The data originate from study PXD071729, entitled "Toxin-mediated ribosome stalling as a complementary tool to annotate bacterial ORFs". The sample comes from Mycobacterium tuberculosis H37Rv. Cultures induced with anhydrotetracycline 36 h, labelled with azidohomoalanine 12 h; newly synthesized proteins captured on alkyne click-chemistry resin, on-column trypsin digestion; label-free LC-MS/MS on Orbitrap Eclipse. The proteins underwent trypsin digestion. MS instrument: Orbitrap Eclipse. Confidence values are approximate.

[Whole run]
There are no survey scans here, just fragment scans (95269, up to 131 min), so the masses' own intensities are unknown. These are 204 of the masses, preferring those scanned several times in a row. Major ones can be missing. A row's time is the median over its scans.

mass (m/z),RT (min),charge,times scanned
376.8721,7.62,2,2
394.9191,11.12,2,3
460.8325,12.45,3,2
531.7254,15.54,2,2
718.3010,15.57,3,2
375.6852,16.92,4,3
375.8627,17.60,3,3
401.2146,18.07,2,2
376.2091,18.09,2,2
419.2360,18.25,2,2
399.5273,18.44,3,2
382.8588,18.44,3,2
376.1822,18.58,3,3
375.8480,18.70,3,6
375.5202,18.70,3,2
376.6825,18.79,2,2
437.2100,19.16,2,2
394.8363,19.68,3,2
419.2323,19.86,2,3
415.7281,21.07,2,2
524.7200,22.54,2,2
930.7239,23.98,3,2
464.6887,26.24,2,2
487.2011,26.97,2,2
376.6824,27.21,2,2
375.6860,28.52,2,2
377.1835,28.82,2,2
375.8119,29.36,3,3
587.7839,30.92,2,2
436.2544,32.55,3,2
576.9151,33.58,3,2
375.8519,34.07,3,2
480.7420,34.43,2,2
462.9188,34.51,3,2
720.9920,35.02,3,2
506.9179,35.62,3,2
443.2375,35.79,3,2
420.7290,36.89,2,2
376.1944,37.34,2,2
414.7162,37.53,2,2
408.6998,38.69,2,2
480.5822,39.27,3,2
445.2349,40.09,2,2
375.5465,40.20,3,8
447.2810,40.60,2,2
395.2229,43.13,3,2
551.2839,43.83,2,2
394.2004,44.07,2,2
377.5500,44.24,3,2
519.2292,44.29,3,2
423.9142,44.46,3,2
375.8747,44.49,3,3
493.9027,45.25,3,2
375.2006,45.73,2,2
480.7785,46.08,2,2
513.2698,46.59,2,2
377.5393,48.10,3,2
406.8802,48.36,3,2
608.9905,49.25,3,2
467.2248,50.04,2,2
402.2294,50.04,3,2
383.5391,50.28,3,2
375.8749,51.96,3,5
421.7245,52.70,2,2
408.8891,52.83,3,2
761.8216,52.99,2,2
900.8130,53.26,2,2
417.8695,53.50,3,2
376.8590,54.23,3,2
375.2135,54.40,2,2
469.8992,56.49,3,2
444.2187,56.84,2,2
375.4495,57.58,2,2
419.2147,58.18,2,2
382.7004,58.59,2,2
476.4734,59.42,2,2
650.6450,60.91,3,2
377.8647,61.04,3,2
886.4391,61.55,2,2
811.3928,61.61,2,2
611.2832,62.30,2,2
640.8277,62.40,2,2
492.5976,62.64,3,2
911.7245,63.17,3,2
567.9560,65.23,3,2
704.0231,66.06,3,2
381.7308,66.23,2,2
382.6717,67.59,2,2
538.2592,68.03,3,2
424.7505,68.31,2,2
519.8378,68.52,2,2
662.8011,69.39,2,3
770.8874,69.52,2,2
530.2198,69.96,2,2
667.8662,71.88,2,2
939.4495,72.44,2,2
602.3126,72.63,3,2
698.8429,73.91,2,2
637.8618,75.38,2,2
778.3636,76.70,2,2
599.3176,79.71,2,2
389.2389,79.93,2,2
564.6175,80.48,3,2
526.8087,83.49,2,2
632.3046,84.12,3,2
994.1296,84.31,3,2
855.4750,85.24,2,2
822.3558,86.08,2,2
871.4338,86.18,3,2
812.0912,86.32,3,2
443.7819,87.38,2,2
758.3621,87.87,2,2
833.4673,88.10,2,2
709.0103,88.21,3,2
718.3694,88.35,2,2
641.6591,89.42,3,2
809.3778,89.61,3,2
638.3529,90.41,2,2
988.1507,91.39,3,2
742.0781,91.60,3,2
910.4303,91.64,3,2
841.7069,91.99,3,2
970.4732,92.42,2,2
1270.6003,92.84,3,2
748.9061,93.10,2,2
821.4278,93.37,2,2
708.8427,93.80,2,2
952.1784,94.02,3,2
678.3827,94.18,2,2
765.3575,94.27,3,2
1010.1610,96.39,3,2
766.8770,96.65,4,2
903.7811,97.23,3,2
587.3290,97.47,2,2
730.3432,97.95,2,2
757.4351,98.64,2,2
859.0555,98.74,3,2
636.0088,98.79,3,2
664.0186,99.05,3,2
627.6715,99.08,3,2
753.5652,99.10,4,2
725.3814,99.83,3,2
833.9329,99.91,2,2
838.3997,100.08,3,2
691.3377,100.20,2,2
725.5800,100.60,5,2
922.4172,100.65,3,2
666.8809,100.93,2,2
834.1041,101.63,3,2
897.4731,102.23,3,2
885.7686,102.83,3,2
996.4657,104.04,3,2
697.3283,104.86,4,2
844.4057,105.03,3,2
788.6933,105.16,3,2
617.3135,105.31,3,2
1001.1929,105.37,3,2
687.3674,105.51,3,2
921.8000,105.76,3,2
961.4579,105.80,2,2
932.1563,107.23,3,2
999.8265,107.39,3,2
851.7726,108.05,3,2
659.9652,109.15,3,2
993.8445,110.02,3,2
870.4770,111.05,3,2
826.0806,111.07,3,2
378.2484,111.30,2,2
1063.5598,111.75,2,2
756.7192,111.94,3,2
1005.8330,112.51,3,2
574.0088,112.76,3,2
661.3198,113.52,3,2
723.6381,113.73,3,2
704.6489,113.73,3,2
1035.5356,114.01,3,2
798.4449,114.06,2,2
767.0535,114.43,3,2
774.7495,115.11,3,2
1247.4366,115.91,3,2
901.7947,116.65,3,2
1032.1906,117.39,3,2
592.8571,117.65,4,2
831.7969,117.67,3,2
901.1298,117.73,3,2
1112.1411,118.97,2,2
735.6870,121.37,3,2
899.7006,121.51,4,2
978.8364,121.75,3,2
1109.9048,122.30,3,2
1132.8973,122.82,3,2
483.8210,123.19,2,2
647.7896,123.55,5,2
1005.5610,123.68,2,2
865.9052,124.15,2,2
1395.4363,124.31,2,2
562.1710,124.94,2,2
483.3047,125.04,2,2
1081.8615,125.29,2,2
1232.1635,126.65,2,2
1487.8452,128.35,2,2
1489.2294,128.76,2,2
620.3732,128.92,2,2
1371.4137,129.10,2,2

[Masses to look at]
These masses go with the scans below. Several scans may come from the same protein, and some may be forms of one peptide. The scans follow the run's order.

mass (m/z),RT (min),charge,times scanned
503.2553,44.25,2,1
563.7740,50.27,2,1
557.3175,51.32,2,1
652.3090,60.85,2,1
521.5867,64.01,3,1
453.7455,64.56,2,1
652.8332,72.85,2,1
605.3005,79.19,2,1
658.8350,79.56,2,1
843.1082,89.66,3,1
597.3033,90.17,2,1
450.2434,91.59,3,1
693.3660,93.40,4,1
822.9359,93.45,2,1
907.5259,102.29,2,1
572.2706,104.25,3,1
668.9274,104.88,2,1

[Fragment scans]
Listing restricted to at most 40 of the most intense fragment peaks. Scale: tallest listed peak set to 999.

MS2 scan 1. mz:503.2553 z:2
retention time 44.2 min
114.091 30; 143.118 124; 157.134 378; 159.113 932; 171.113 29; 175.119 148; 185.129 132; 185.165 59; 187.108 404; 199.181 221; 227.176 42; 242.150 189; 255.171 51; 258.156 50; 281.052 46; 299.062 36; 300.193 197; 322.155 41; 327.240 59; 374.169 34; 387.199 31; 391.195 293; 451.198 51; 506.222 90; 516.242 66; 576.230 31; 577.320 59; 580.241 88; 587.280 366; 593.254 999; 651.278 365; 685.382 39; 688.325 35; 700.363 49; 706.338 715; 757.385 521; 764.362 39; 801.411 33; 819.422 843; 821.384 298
Best match: ALGIAEEM(ox)R
P(correct): 99%
Other possibilities: none in contention
From: Possible iron-regulated short-chain dehydrogenase/reductase (Rv3224, O05842)
Fragment assignments: 157.13 -> a2, 175.12 -> y1, 185.13 -> b2, 242.15 -> b3, 258.16 -> y2-CH4SO, 322.16 -> y2, 374.17 -> y6-NH3^2, 387.20 -> y3-CH4SO, 451.20 -> y3, 516.24 -> y4-CH4SO, 580.24 -> y4, 587.28 -> y5-CH4SO, 651.28 -> y5, 700.36 -> y6-CH4SO, 757.39 -> y7-CH4SO, 764.36 -> y6, 821.38 -> y7

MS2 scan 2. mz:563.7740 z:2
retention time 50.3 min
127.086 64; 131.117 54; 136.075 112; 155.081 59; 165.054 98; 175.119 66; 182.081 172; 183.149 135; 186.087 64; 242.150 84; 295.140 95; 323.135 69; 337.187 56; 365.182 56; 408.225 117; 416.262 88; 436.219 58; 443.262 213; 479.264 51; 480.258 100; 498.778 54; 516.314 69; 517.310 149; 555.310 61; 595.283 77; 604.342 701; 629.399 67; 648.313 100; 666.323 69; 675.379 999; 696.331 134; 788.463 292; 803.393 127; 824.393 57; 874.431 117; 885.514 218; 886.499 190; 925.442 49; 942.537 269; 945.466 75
Best match: KPEVYADAAY
P(correct): 75%
Other possibilities: another sequence or form (25%)
From: Possible iron-regulated short-chain dehydrogenase/reductase (Rv3224, O05842), if the peptide is right
Fragment assignments: 136.08 -> immonium Y, 182.08 -> y1, 337.19 -> b3-H2O, 803.39 -> b7, 874.43 -> b8, 945.47 -> b9

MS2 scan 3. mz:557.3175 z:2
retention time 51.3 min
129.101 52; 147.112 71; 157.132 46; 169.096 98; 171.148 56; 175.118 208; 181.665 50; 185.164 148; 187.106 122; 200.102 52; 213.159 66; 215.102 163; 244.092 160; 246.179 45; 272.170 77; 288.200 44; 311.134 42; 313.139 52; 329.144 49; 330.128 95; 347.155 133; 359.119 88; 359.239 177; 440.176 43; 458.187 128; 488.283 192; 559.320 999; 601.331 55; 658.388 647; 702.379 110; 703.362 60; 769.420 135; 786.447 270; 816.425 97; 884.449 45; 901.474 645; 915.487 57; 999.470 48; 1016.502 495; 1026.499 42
Best match: LVAQTSLEPR
P(correct): 99%
Other possibilities: none in contention
From: Delta-aminolevulinic acid dehydratase (hemB, P9WMP5)
Fragment assignments: 175.12 -> y1, 185.16 -> a2, 213.16 -> b2, 272.17 -> y2, 601.33 -> y5, 702.38 -> y6, 884.45 -> y8-NH3, 901.47 -> y8
Another precursor seems to contribute: VDDQVAEAIR (2+, m/z 558.29): 215.10 -> b2, 288.20 -> y2, 330.13 -> b3, 359.24 -> y3, 458.19 -> b4, 488.28 -> y4, 559.32 -> y5, 658.39 -> y6, 786.45 -> y7, 1016.50 -> y9

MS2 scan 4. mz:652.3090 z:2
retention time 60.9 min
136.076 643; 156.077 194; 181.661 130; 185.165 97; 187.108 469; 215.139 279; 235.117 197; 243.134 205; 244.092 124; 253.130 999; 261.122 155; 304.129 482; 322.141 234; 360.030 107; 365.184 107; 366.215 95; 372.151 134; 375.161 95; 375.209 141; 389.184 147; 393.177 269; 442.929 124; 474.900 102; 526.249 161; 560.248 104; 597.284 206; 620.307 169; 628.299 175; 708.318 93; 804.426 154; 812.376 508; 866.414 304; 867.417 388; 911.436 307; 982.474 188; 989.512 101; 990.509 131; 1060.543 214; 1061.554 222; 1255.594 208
Best match: GTYAVSQAC(cam)IPH
P(correct): 99%
Other possibilities: none in contention
From: Possible iron-regulated short-chain dehydrogenase/reductase (Rv3224, O05842)
Fragment assignments: 136.08 -> immonium Y, 156.08 -> y1, 187.11 -> internal-VS, 253.13 -> y2, 304.13 -> b3-H2O, 322.14 -> b3, 365.18 -> a4, 366.22 -> y3, 375.16 -> b4-H2O, 393.18 -> b4, 526.25 -> y4, 597.28 -> y5, 708.32 -> y6-NH3, 812.38 -> y7, 911.44 -> y8, 982.47 -> y9

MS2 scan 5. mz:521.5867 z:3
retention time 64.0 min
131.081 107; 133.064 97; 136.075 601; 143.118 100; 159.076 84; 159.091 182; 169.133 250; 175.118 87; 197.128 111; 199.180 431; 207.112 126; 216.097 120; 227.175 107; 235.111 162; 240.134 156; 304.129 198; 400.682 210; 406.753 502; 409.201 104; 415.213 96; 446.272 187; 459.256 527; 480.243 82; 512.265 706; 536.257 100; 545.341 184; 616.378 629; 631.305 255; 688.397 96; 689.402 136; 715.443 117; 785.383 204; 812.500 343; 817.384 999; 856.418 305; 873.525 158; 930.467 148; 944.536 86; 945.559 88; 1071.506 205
Compared with scan 4, the neutral mass is about 259.13 Da heavier. Moved by the same mass: that scan's y1 to 415.21 (y3 here), y2 to 512.27 (y4 here), y4 to 785.38 (y6 here), y5 to 856.42 (y7 here), y7 to 1071.51 (y9 here).
Best match: GTYAVSQAC(cam)IPHMK
P(correct): 90%
Other possibilities: none in contention
From: Possible iron-regulated short-chain dehydrogenase/reductase (Rv3224, O05842)
Fragment assignments: 131.08 -> a2, 136.08 -> immonium Y, 159.08 -> b2, 304.13 -> b3-H2O, 415.21 -> y3, 512.27 -> y4, 536.26 -> y9^2, 785.38 -> y6, 856.42 -> y7, 1071.51 -> y9
Another precursor seems to contribute: ETPVAVALSR (2+, m/z 521.80): 175.12 -> y1, 446.27 -> y4, 545.34 -> y5, 616.38 -> y6, 715.44 -> y7, 812.50 -> y8

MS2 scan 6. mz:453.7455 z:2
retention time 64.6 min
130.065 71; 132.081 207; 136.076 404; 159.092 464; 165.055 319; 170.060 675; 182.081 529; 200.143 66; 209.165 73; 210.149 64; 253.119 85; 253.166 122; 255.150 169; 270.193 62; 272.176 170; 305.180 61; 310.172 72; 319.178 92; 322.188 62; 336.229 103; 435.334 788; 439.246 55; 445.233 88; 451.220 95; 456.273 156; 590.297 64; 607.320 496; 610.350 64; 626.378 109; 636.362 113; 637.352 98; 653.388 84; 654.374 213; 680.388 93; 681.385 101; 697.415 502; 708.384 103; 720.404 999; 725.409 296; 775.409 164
Best match: WLRPTAY
P(correct): 99%
Other possibilities: none in contention
From: Possible iron-regulated short-chain dehydrogenase/reductase (Rv3224, O05842)
Fragment assignments: 136.08 -> immonium Y, 159.09 -> immonium W, 182.08 -> y1, 253.12 -> y2, 270.19 -> internal-LR, 272.18 -> a2, 319.18 -> b5-NH3^2, 439.25 -> b3-NH3, 445.23 -> parent-NH3^2, 451.22 -> y4, 456.27 -> b3, 590.30 -> y5-NH3, 607.32 -> y5, 626.38 -> a5, 636.36 -> b5-H2O, 637.35 -> b5-NH3, 654.37 -> b5, 697.42 -> a6, 708.38 -> b6-NH3, 720.40 -> y6, 725.41 -> b6

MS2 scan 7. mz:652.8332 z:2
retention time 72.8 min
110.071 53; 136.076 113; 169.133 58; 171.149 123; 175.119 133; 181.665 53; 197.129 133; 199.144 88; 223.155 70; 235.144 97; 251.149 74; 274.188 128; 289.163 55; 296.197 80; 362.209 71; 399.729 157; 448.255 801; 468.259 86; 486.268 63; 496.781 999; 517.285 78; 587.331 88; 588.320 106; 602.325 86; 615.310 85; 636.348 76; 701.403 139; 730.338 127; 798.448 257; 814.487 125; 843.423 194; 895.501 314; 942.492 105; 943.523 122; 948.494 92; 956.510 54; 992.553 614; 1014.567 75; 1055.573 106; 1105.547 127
Best match: ADGIASNTLW(kyn)PR
P(correct): 35%
Other possibilities: another sequence or form (65%)
From: Possible iron-regulated short-chain dehydrogenase/reductase (Rv3224, O05842), if the peptide is right
Fragment assignments: 175.12 -> y1, 730.34 -> b8, 843.42 -> b9, 948.49 -> y8

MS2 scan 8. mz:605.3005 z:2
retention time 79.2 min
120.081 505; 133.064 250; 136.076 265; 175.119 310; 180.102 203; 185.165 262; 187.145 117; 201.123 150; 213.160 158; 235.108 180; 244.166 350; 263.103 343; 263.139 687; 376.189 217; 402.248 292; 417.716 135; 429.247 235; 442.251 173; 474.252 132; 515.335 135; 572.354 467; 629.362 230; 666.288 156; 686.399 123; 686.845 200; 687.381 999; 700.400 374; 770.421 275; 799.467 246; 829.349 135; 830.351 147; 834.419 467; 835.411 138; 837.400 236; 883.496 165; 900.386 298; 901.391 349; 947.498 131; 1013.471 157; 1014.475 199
Best match: FDLM(ox)N(deam)GIQVR
P(correct): 99%
Other possibilities: none in contention
From: Possible iron-regulated short-chain dehydrogenase/reductase (Rv3224, O05842)
Fragment assignments: 120.08 -> immonium F, 175.12 -> y1, 235.11 -> a2, 263.10 -> b2, 376.19 -> b3, 402.25 -> y3, 417.72 -> y7^2, 474.25 -> y8^2, 515.34 -> y4, 572.35 -> y5, 687.38 -> y6, 770.42 -> y7-CH4SO, 834.42 -> y7, 947.50 -> y8

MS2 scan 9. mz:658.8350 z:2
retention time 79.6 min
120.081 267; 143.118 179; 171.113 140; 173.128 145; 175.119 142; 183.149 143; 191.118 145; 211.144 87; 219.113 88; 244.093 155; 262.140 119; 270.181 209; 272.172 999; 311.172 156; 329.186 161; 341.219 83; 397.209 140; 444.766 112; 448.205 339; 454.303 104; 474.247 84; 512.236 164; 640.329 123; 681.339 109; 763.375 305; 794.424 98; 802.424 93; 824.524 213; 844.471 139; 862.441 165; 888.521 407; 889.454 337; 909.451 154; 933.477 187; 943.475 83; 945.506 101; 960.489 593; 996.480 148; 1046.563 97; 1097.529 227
Best match: ADGIASNTLW(ox)PR
P(correct): 90%
Other possibilities: none in contention
From: Possible iron-regulated short-chain dehydrogenase/reductase (Rv3224, O05842)
Fragment assignments: 175.12 -> y1, 244.09 -> b3, 272.17 -> y2, 474.25 -> y3, 802.42 -> y6, 889.45 -> y7, 960.49 -> y8

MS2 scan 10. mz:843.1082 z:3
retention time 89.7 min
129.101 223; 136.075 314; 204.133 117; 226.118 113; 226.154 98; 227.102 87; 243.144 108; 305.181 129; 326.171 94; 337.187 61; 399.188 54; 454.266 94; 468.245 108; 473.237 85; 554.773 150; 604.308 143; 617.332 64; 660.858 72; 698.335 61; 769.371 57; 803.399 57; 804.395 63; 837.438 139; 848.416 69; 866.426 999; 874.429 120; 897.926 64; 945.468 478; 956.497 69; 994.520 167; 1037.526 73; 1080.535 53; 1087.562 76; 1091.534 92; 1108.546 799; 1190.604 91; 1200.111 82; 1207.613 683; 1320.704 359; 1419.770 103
Best match: KPEVYADAAYVIVNKPATEYTGK
P(correct): 99%
Other possibilities: none in contention
From: Possible iron-regulated short-chain dehydrogenase/reductase (Rv3224, O05842)
Fragment assignments: 129.10 -> y1-H2O, 136.08 -> immonium Y, 204.13 -> y2, 226.15 -> b2, 227.10 -> internal-PE, 243.14 -> internal-NK, 305.18 -> y3, 326.17 -> internal-PEV, 337.19 -> b3-H2O, 399.19 -> internal-PATE, 454.27 -> b4, 468.25 -> y4, 473.24 -> b9^2, 554.77 -> b10^2, 604.31 -> b11^2, 617.33 -> b5, 660.86 -> b12^2, 698.34 -> y6, 769.37 -> y7, 803.40 -> b7, 837.44 -> parent-NH3^3, 848.42 -> y8-H2O, 866.43 -> y8, 874.43 -> b8, 945.47 -> b9, 994.52 -> y9, 1037.53 -> y19^2, 1080.54 -> a10, 1091.53 -> y10-NH3, 1108.55 -> b10, 1190.60 -> y11-NH3, 1200.11 -> y22^2, 1207.61 -> b11, 1320.70 -> b12, 1419.77 -> b13

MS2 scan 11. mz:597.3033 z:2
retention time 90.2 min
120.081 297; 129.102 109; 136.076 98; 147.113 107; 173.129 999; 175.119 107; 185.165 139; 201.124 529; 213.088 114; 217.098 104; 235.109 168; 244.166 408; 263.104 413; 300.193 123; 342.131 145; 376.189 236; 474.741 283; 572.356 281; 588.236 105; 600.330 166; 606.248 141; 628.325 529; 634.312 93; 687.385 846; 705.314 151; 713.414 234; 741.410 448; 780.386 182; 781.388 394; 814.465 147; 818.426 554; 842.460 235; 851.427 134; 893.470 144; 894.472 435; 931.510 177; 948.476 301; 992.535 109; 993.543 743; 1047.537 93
Against scan 8, this peptide measures about 15.99 Da lighter. The peaks in common include scan 8's b2, b3, y1, y5 and y6. Moved by the same mass: scan 8's y7 to 818.43, y8 to 931.51.
Best match: FDLMN(deam)GIQVR
P(correct): 99%
Other possibilities: none in contention
From: Possible iron-regulated short-chain dehydrogenase/reductase (Rv3224, O05842)
Fragment assignments: 120.08 -> immonium F, 175.12 -> y1, 235.11 -> a2, 263.10 -> b2, 376.19 -> b3, 572.36 -> y5, 687.39 -> y6, 818.43 -> y7, 931.51 -> y8

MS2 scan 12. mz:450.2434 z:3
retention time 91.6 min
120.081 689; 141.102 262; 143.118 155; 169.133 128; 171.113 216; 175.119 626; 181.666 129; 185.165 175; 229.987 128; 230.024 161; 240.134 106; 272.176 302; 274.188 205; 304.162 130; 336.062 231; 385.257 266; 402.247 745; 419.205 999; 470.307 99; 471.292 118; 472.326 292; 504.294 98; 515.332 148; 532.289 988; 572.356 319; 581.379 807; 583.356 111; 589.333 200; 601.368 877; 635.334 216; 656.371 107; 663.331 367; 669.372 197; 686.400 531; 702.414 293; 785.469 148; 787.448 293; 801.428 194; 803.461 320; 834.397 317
Relative to scan 8, this peptide measures about 139.12 Da heavier. Shared peaks include scan 8's y1, y3, y4 and y5.
Best match: RFDLMNGIQVR
P(correct): 99%
Other possibilities: none in contention
From: Possible iron-regulated short-chain dehydrogenase/reductase (Rv3224, O05842)
Fragment assignments: 120.08 -> immonium F, 143.12 -> internal-GI-CO, 171.11 -> internal-GI, 175.12 -> y1, 274.19 -> y2, 402.25 -> y3, 419.21 -> b3, 504.29 -> a4, 515.33 -> y4, 532.29 -> b4, 572.36 -> y5, 635.33 -> a5, 663.33 -> b5, 669.37 -> y6-NH3, 686.40 -> y6, 834.40 -> b7

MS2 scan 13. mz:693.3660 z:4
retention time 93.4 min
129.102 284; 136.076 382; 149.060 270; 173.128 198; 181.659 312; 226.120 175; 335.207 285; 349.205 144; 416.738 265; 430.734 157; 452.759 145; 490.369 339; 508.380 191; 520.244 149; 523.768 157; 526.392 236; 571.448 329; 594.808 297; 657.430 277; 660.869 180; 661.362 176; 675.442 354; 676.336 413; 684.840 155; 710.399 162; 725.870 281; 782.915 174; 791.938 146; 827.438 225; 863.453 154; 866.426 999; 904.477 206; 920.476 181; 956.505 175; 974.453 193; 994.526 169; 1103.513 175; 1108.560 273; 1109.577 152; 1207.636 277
Relative to scan 10, the neutral mass is about 243.13 Da heavier. The peaks in common include scan 10's y8 and y9. Moved by the same mass, divided by the ion's charge: scan 10's b9^2 to 594.81 (b11^2 here), b10^2 to 676.34 (b12^2 here), b11^2 to 725.87 (b13^2 here).
Best match: SRKPEVYADAAYVIVNKPATEYTGK
P(correct): 99%
Other possibilities: none in contention
From: Possible iron-regulated short-chain dehydrogenase/reductase (Rv3224, O05842)
Fragment assignments: 129.10 -> y1-H2O, 136.08 -> immonium Y, 349.21 -> b6^2, 430.73 -> b7^2, 523.77 -> b9^2, 594.81 -> b11^2, 660.87 -> y12^2, 676.34 -> b12^2, 710.40 -> y13^2, 725.87 -> b13^2, 782.92 -> y14-H2O^2, 791.94 -> y14^2, 827.44 -> y15^2, 866.43 -> y8, 920.48 -> y17^2, 994.53 -> y9, 1108.56 -> y10, 1207.64 -> y11

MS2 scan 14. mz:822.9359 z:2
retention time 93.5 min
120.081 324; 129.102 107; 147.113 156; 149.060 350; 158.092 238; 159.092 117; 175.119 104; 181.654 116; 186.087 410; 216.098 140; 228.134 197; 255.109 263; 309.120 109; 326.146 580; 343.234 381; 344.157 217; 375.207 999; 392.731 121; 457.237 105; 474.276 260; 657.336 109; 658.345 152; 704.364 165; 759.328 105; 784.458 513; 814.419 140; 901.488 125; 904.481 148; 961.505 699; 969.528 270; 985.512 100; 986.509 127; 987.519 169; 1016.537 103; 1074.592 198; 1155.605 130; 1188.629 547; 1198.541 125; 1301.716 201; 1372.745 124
Best match: NASAINLGSITEVPMK
P(correct): 99%
Other possibilities: none in contention
From: Possible iron-regulated short-chain dehydrogenase/reductase (Rv3224, O05842)
Fragment assignments: 129.10 -> y1-H2O, 147.11 -> y1, 158.09 -> a2, 186.09 -> b2, 228.13 -> internal-IN, 255.11 -> b3-H2O, 326.15 -> b4-H2O, 344.16 -> b4, 375.21 -> y3, 457.24 -> b5, 474.28 -> y4, 704.36 -> y6, 814.42 -> parent-NH3^2, 904.48 -> y8, 961.51 -> y9, 1074.59 -> y10, 1188.63 -> y11, 1301.72 -> y12, 1372.75 -> y13

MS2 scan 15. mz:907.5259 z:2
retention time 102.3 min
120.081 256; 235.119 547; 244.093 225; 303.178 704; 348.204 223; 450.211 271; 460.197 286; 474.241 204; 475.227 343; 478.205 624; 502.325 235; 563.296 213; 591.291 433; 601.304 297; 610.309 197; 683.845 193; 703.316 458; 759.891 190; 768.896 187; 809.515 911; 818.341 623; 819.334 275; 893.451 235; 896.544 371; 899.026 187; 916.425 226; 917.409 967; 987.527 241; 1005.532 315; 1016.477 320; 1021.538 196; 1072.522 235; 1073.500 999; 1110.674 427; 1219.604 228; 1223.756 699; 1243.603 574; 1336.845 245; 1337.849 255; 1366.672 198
Best match: ENPHILTLSPPILLEK
P(correct): 90%
Other possibilities: none in contention
From: Possible iron-regulated short-chain dehydrogenase/reductase (Rv3224, O05842)
Fragment assignments: 244.09 -> b2, 348.20 -> internal-PHI, 450.21 -> a4, 460.20 -> b4-H2O, 478.21 -> b4, 502.33 -> y4, 563.30 -> a5, 591.29 -> b5, 809.52 -> y7, 896.54 -> y8, 987.53 -> b9-H2O, 1005.53 -> b9, 1110.67 -> y10, 1223.76 -> y11, 1336.85 -> y12, 1337.85 -> y12 isotope

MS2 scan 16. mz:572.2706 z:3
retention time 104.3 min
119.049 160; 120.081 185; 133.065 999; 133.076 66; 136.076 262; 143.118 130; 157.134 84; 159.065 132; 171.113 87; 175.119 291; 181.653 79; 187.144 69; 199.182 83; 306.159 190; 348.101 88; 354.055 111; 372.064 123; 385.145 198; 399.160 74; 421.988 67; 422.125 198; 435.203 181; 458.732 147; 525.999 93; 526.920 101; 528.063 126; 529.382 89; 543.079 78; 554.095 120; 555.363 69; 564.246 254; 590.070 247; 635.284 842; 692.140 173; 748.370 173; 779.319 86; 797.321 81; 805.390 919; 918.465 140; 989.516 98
Best match: YGMTLC(cam)ALGIAEEMR
P(correct): 99%
Other possibilities: none in contention
From: Possible iron-regulated short-chain dehydrogenase/reductase (Rv3224, O05842)
Fragment assignments: 136.08 -> immonium Y, 143.12 -> internal-LG-CO, 171.11 -> internal-LG, 175.12 -> y1, 306.16 -> y2, 435.20 -> y3, 564.25 -> y4, 635.28 -> y5, 748.37 -> y6, 779.32 -> b7-H2O, 797.32 -> b7, 805.39 -> y7, 918.47 -> y8, 989.52 -> y9

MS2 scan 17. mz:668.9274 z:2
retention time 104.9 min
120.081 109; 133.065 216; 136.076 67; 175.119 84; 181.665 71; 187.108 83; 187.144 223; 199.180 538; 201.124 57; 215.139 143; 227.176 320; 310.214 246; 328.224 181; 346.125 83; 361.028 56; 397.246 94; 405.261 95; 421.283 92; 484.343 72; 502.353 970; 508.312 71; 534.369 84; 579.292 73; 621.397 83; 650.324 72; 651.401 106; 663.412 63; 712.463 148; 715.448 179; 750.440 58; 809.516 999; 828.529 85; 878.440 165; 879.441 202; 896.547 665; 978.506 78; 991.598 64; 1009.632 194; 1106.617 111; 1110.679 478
Against scan 15, the neutral mass is about 477.20 Da lighter. The peaks in common include that scan's y7, y8 and y10.
Best match: ILTLSPPILLEK
P(correct): 90%
Other possibilities: none in contention
From: Possible iron-regulated short-chain dehydrogenase/reductase (Rv3224, O05842)
Fragment assignments: 187.14 -> internal-LT-CO, 199.18 -> a2, 201.12 -> internal-LS, 215.14 -> internal-LT, 227.18 -> b2, 310.21 -> b3-H2O, 328.22 -> b3, 405.26 -> y7^2, 421.28 -> internal-PPIL, 534.37 -> internal-PPILL, 663.41 -> internal-PPILLE, 712.46 -> y6, 809.52 -> y7, 896.55 -> y8, 1009.63 -> y9, 1110.68 -> y10

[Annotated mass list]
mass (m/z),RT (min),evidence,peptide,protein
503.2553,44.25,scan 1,ALGIAEEM(ox)R,Possible iron-regulated short-chain dehydrogenase/reductase (O05842)
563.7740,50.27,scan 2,KPEVYADAAY (uncertain),"Possible iron-regulated short-chain dehydrogenase/reductase (O05842), if the peptide is right"
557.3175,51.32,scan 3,LVAQTSLEPR,hemB
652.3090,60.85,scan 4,GTYAVSQAC(cam)IPH,Possible iron-regulated short-chain dehydrogenase/reductase (O05842)
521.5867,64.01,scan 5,GTYAVSQAC(cam)IPHMK,Possible iron-regulated short-chain dehydrogenase/reductase (O05842)
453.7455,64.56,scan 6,WLRPTAY,Possible iron-regulated short-chain dehydrogenase/reductase (O05842)
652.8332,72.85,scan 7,ADGIASNTLW(kyn)PR (only a guess),"Possible iron-regulated short-chain dehydrogenase/reductase (O05842), if the peptide is right"
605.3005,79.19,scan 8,FDLM(ox)N(deam)GIQVR,Possible iron-regulated short-chain dehydrogenase/reductase (O05842)
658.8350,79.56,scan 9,ADGIASNTLW(ox)PR,Possible iron-regulated short-chain dehydrogenase/reductase (O05842)
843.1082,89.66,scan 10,KPEVYADAAYVIVNKPATEYTGK,Possible iron-regulated short-chain dehydrogenase/reductase (O05842)
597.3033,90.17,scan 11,FDLMN(deam)GIQVR,Possible iron-regulated short-chain dehydrogenase/reductase (O05842)
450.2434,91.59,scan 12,RFDLMNGIQVR,Possible iron-regulated short-chain dehydrogenase/reductase (O05842)
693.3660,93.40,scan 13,SRKPEVYADAAYVIVNKPATEYTGK,Possible iron-regulated short-chain dehydrogenase/reductase (O05842)
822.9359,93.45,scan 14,NASAINLGSITEVPMK,Possible iron-regulated short-chain dehydrogenase/reductase (O05842)
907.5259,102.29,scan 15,ENPHILTLSPPILLEK,Possible iron-regulated short-chain dehydrogenase/reductase (O05842)
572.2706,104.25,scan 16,YGMTLC(cam)ALGIAEEMR,Possible iron-regulated short-chain dehydrogenase/reductase (O05842)
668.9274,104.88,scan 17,ILTLSPPILLEK,Possible iron-regulated short-chain dehydrogenase/reductase (O05842)

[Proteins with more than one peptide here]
- Scans 1, 4, 5, 6, 8, 9, 10, 11, 12, 13, 14, 15, 16 and 17: 13 peptides of Possible iron-regulated short-chain dehydrogenase/reductase (Rv3224, O05842). These scans cover residues 96-136, 139-154, 156-162, 167-193 and 214-238 of its 282 residues. Scans 2 and 7 may belong here too.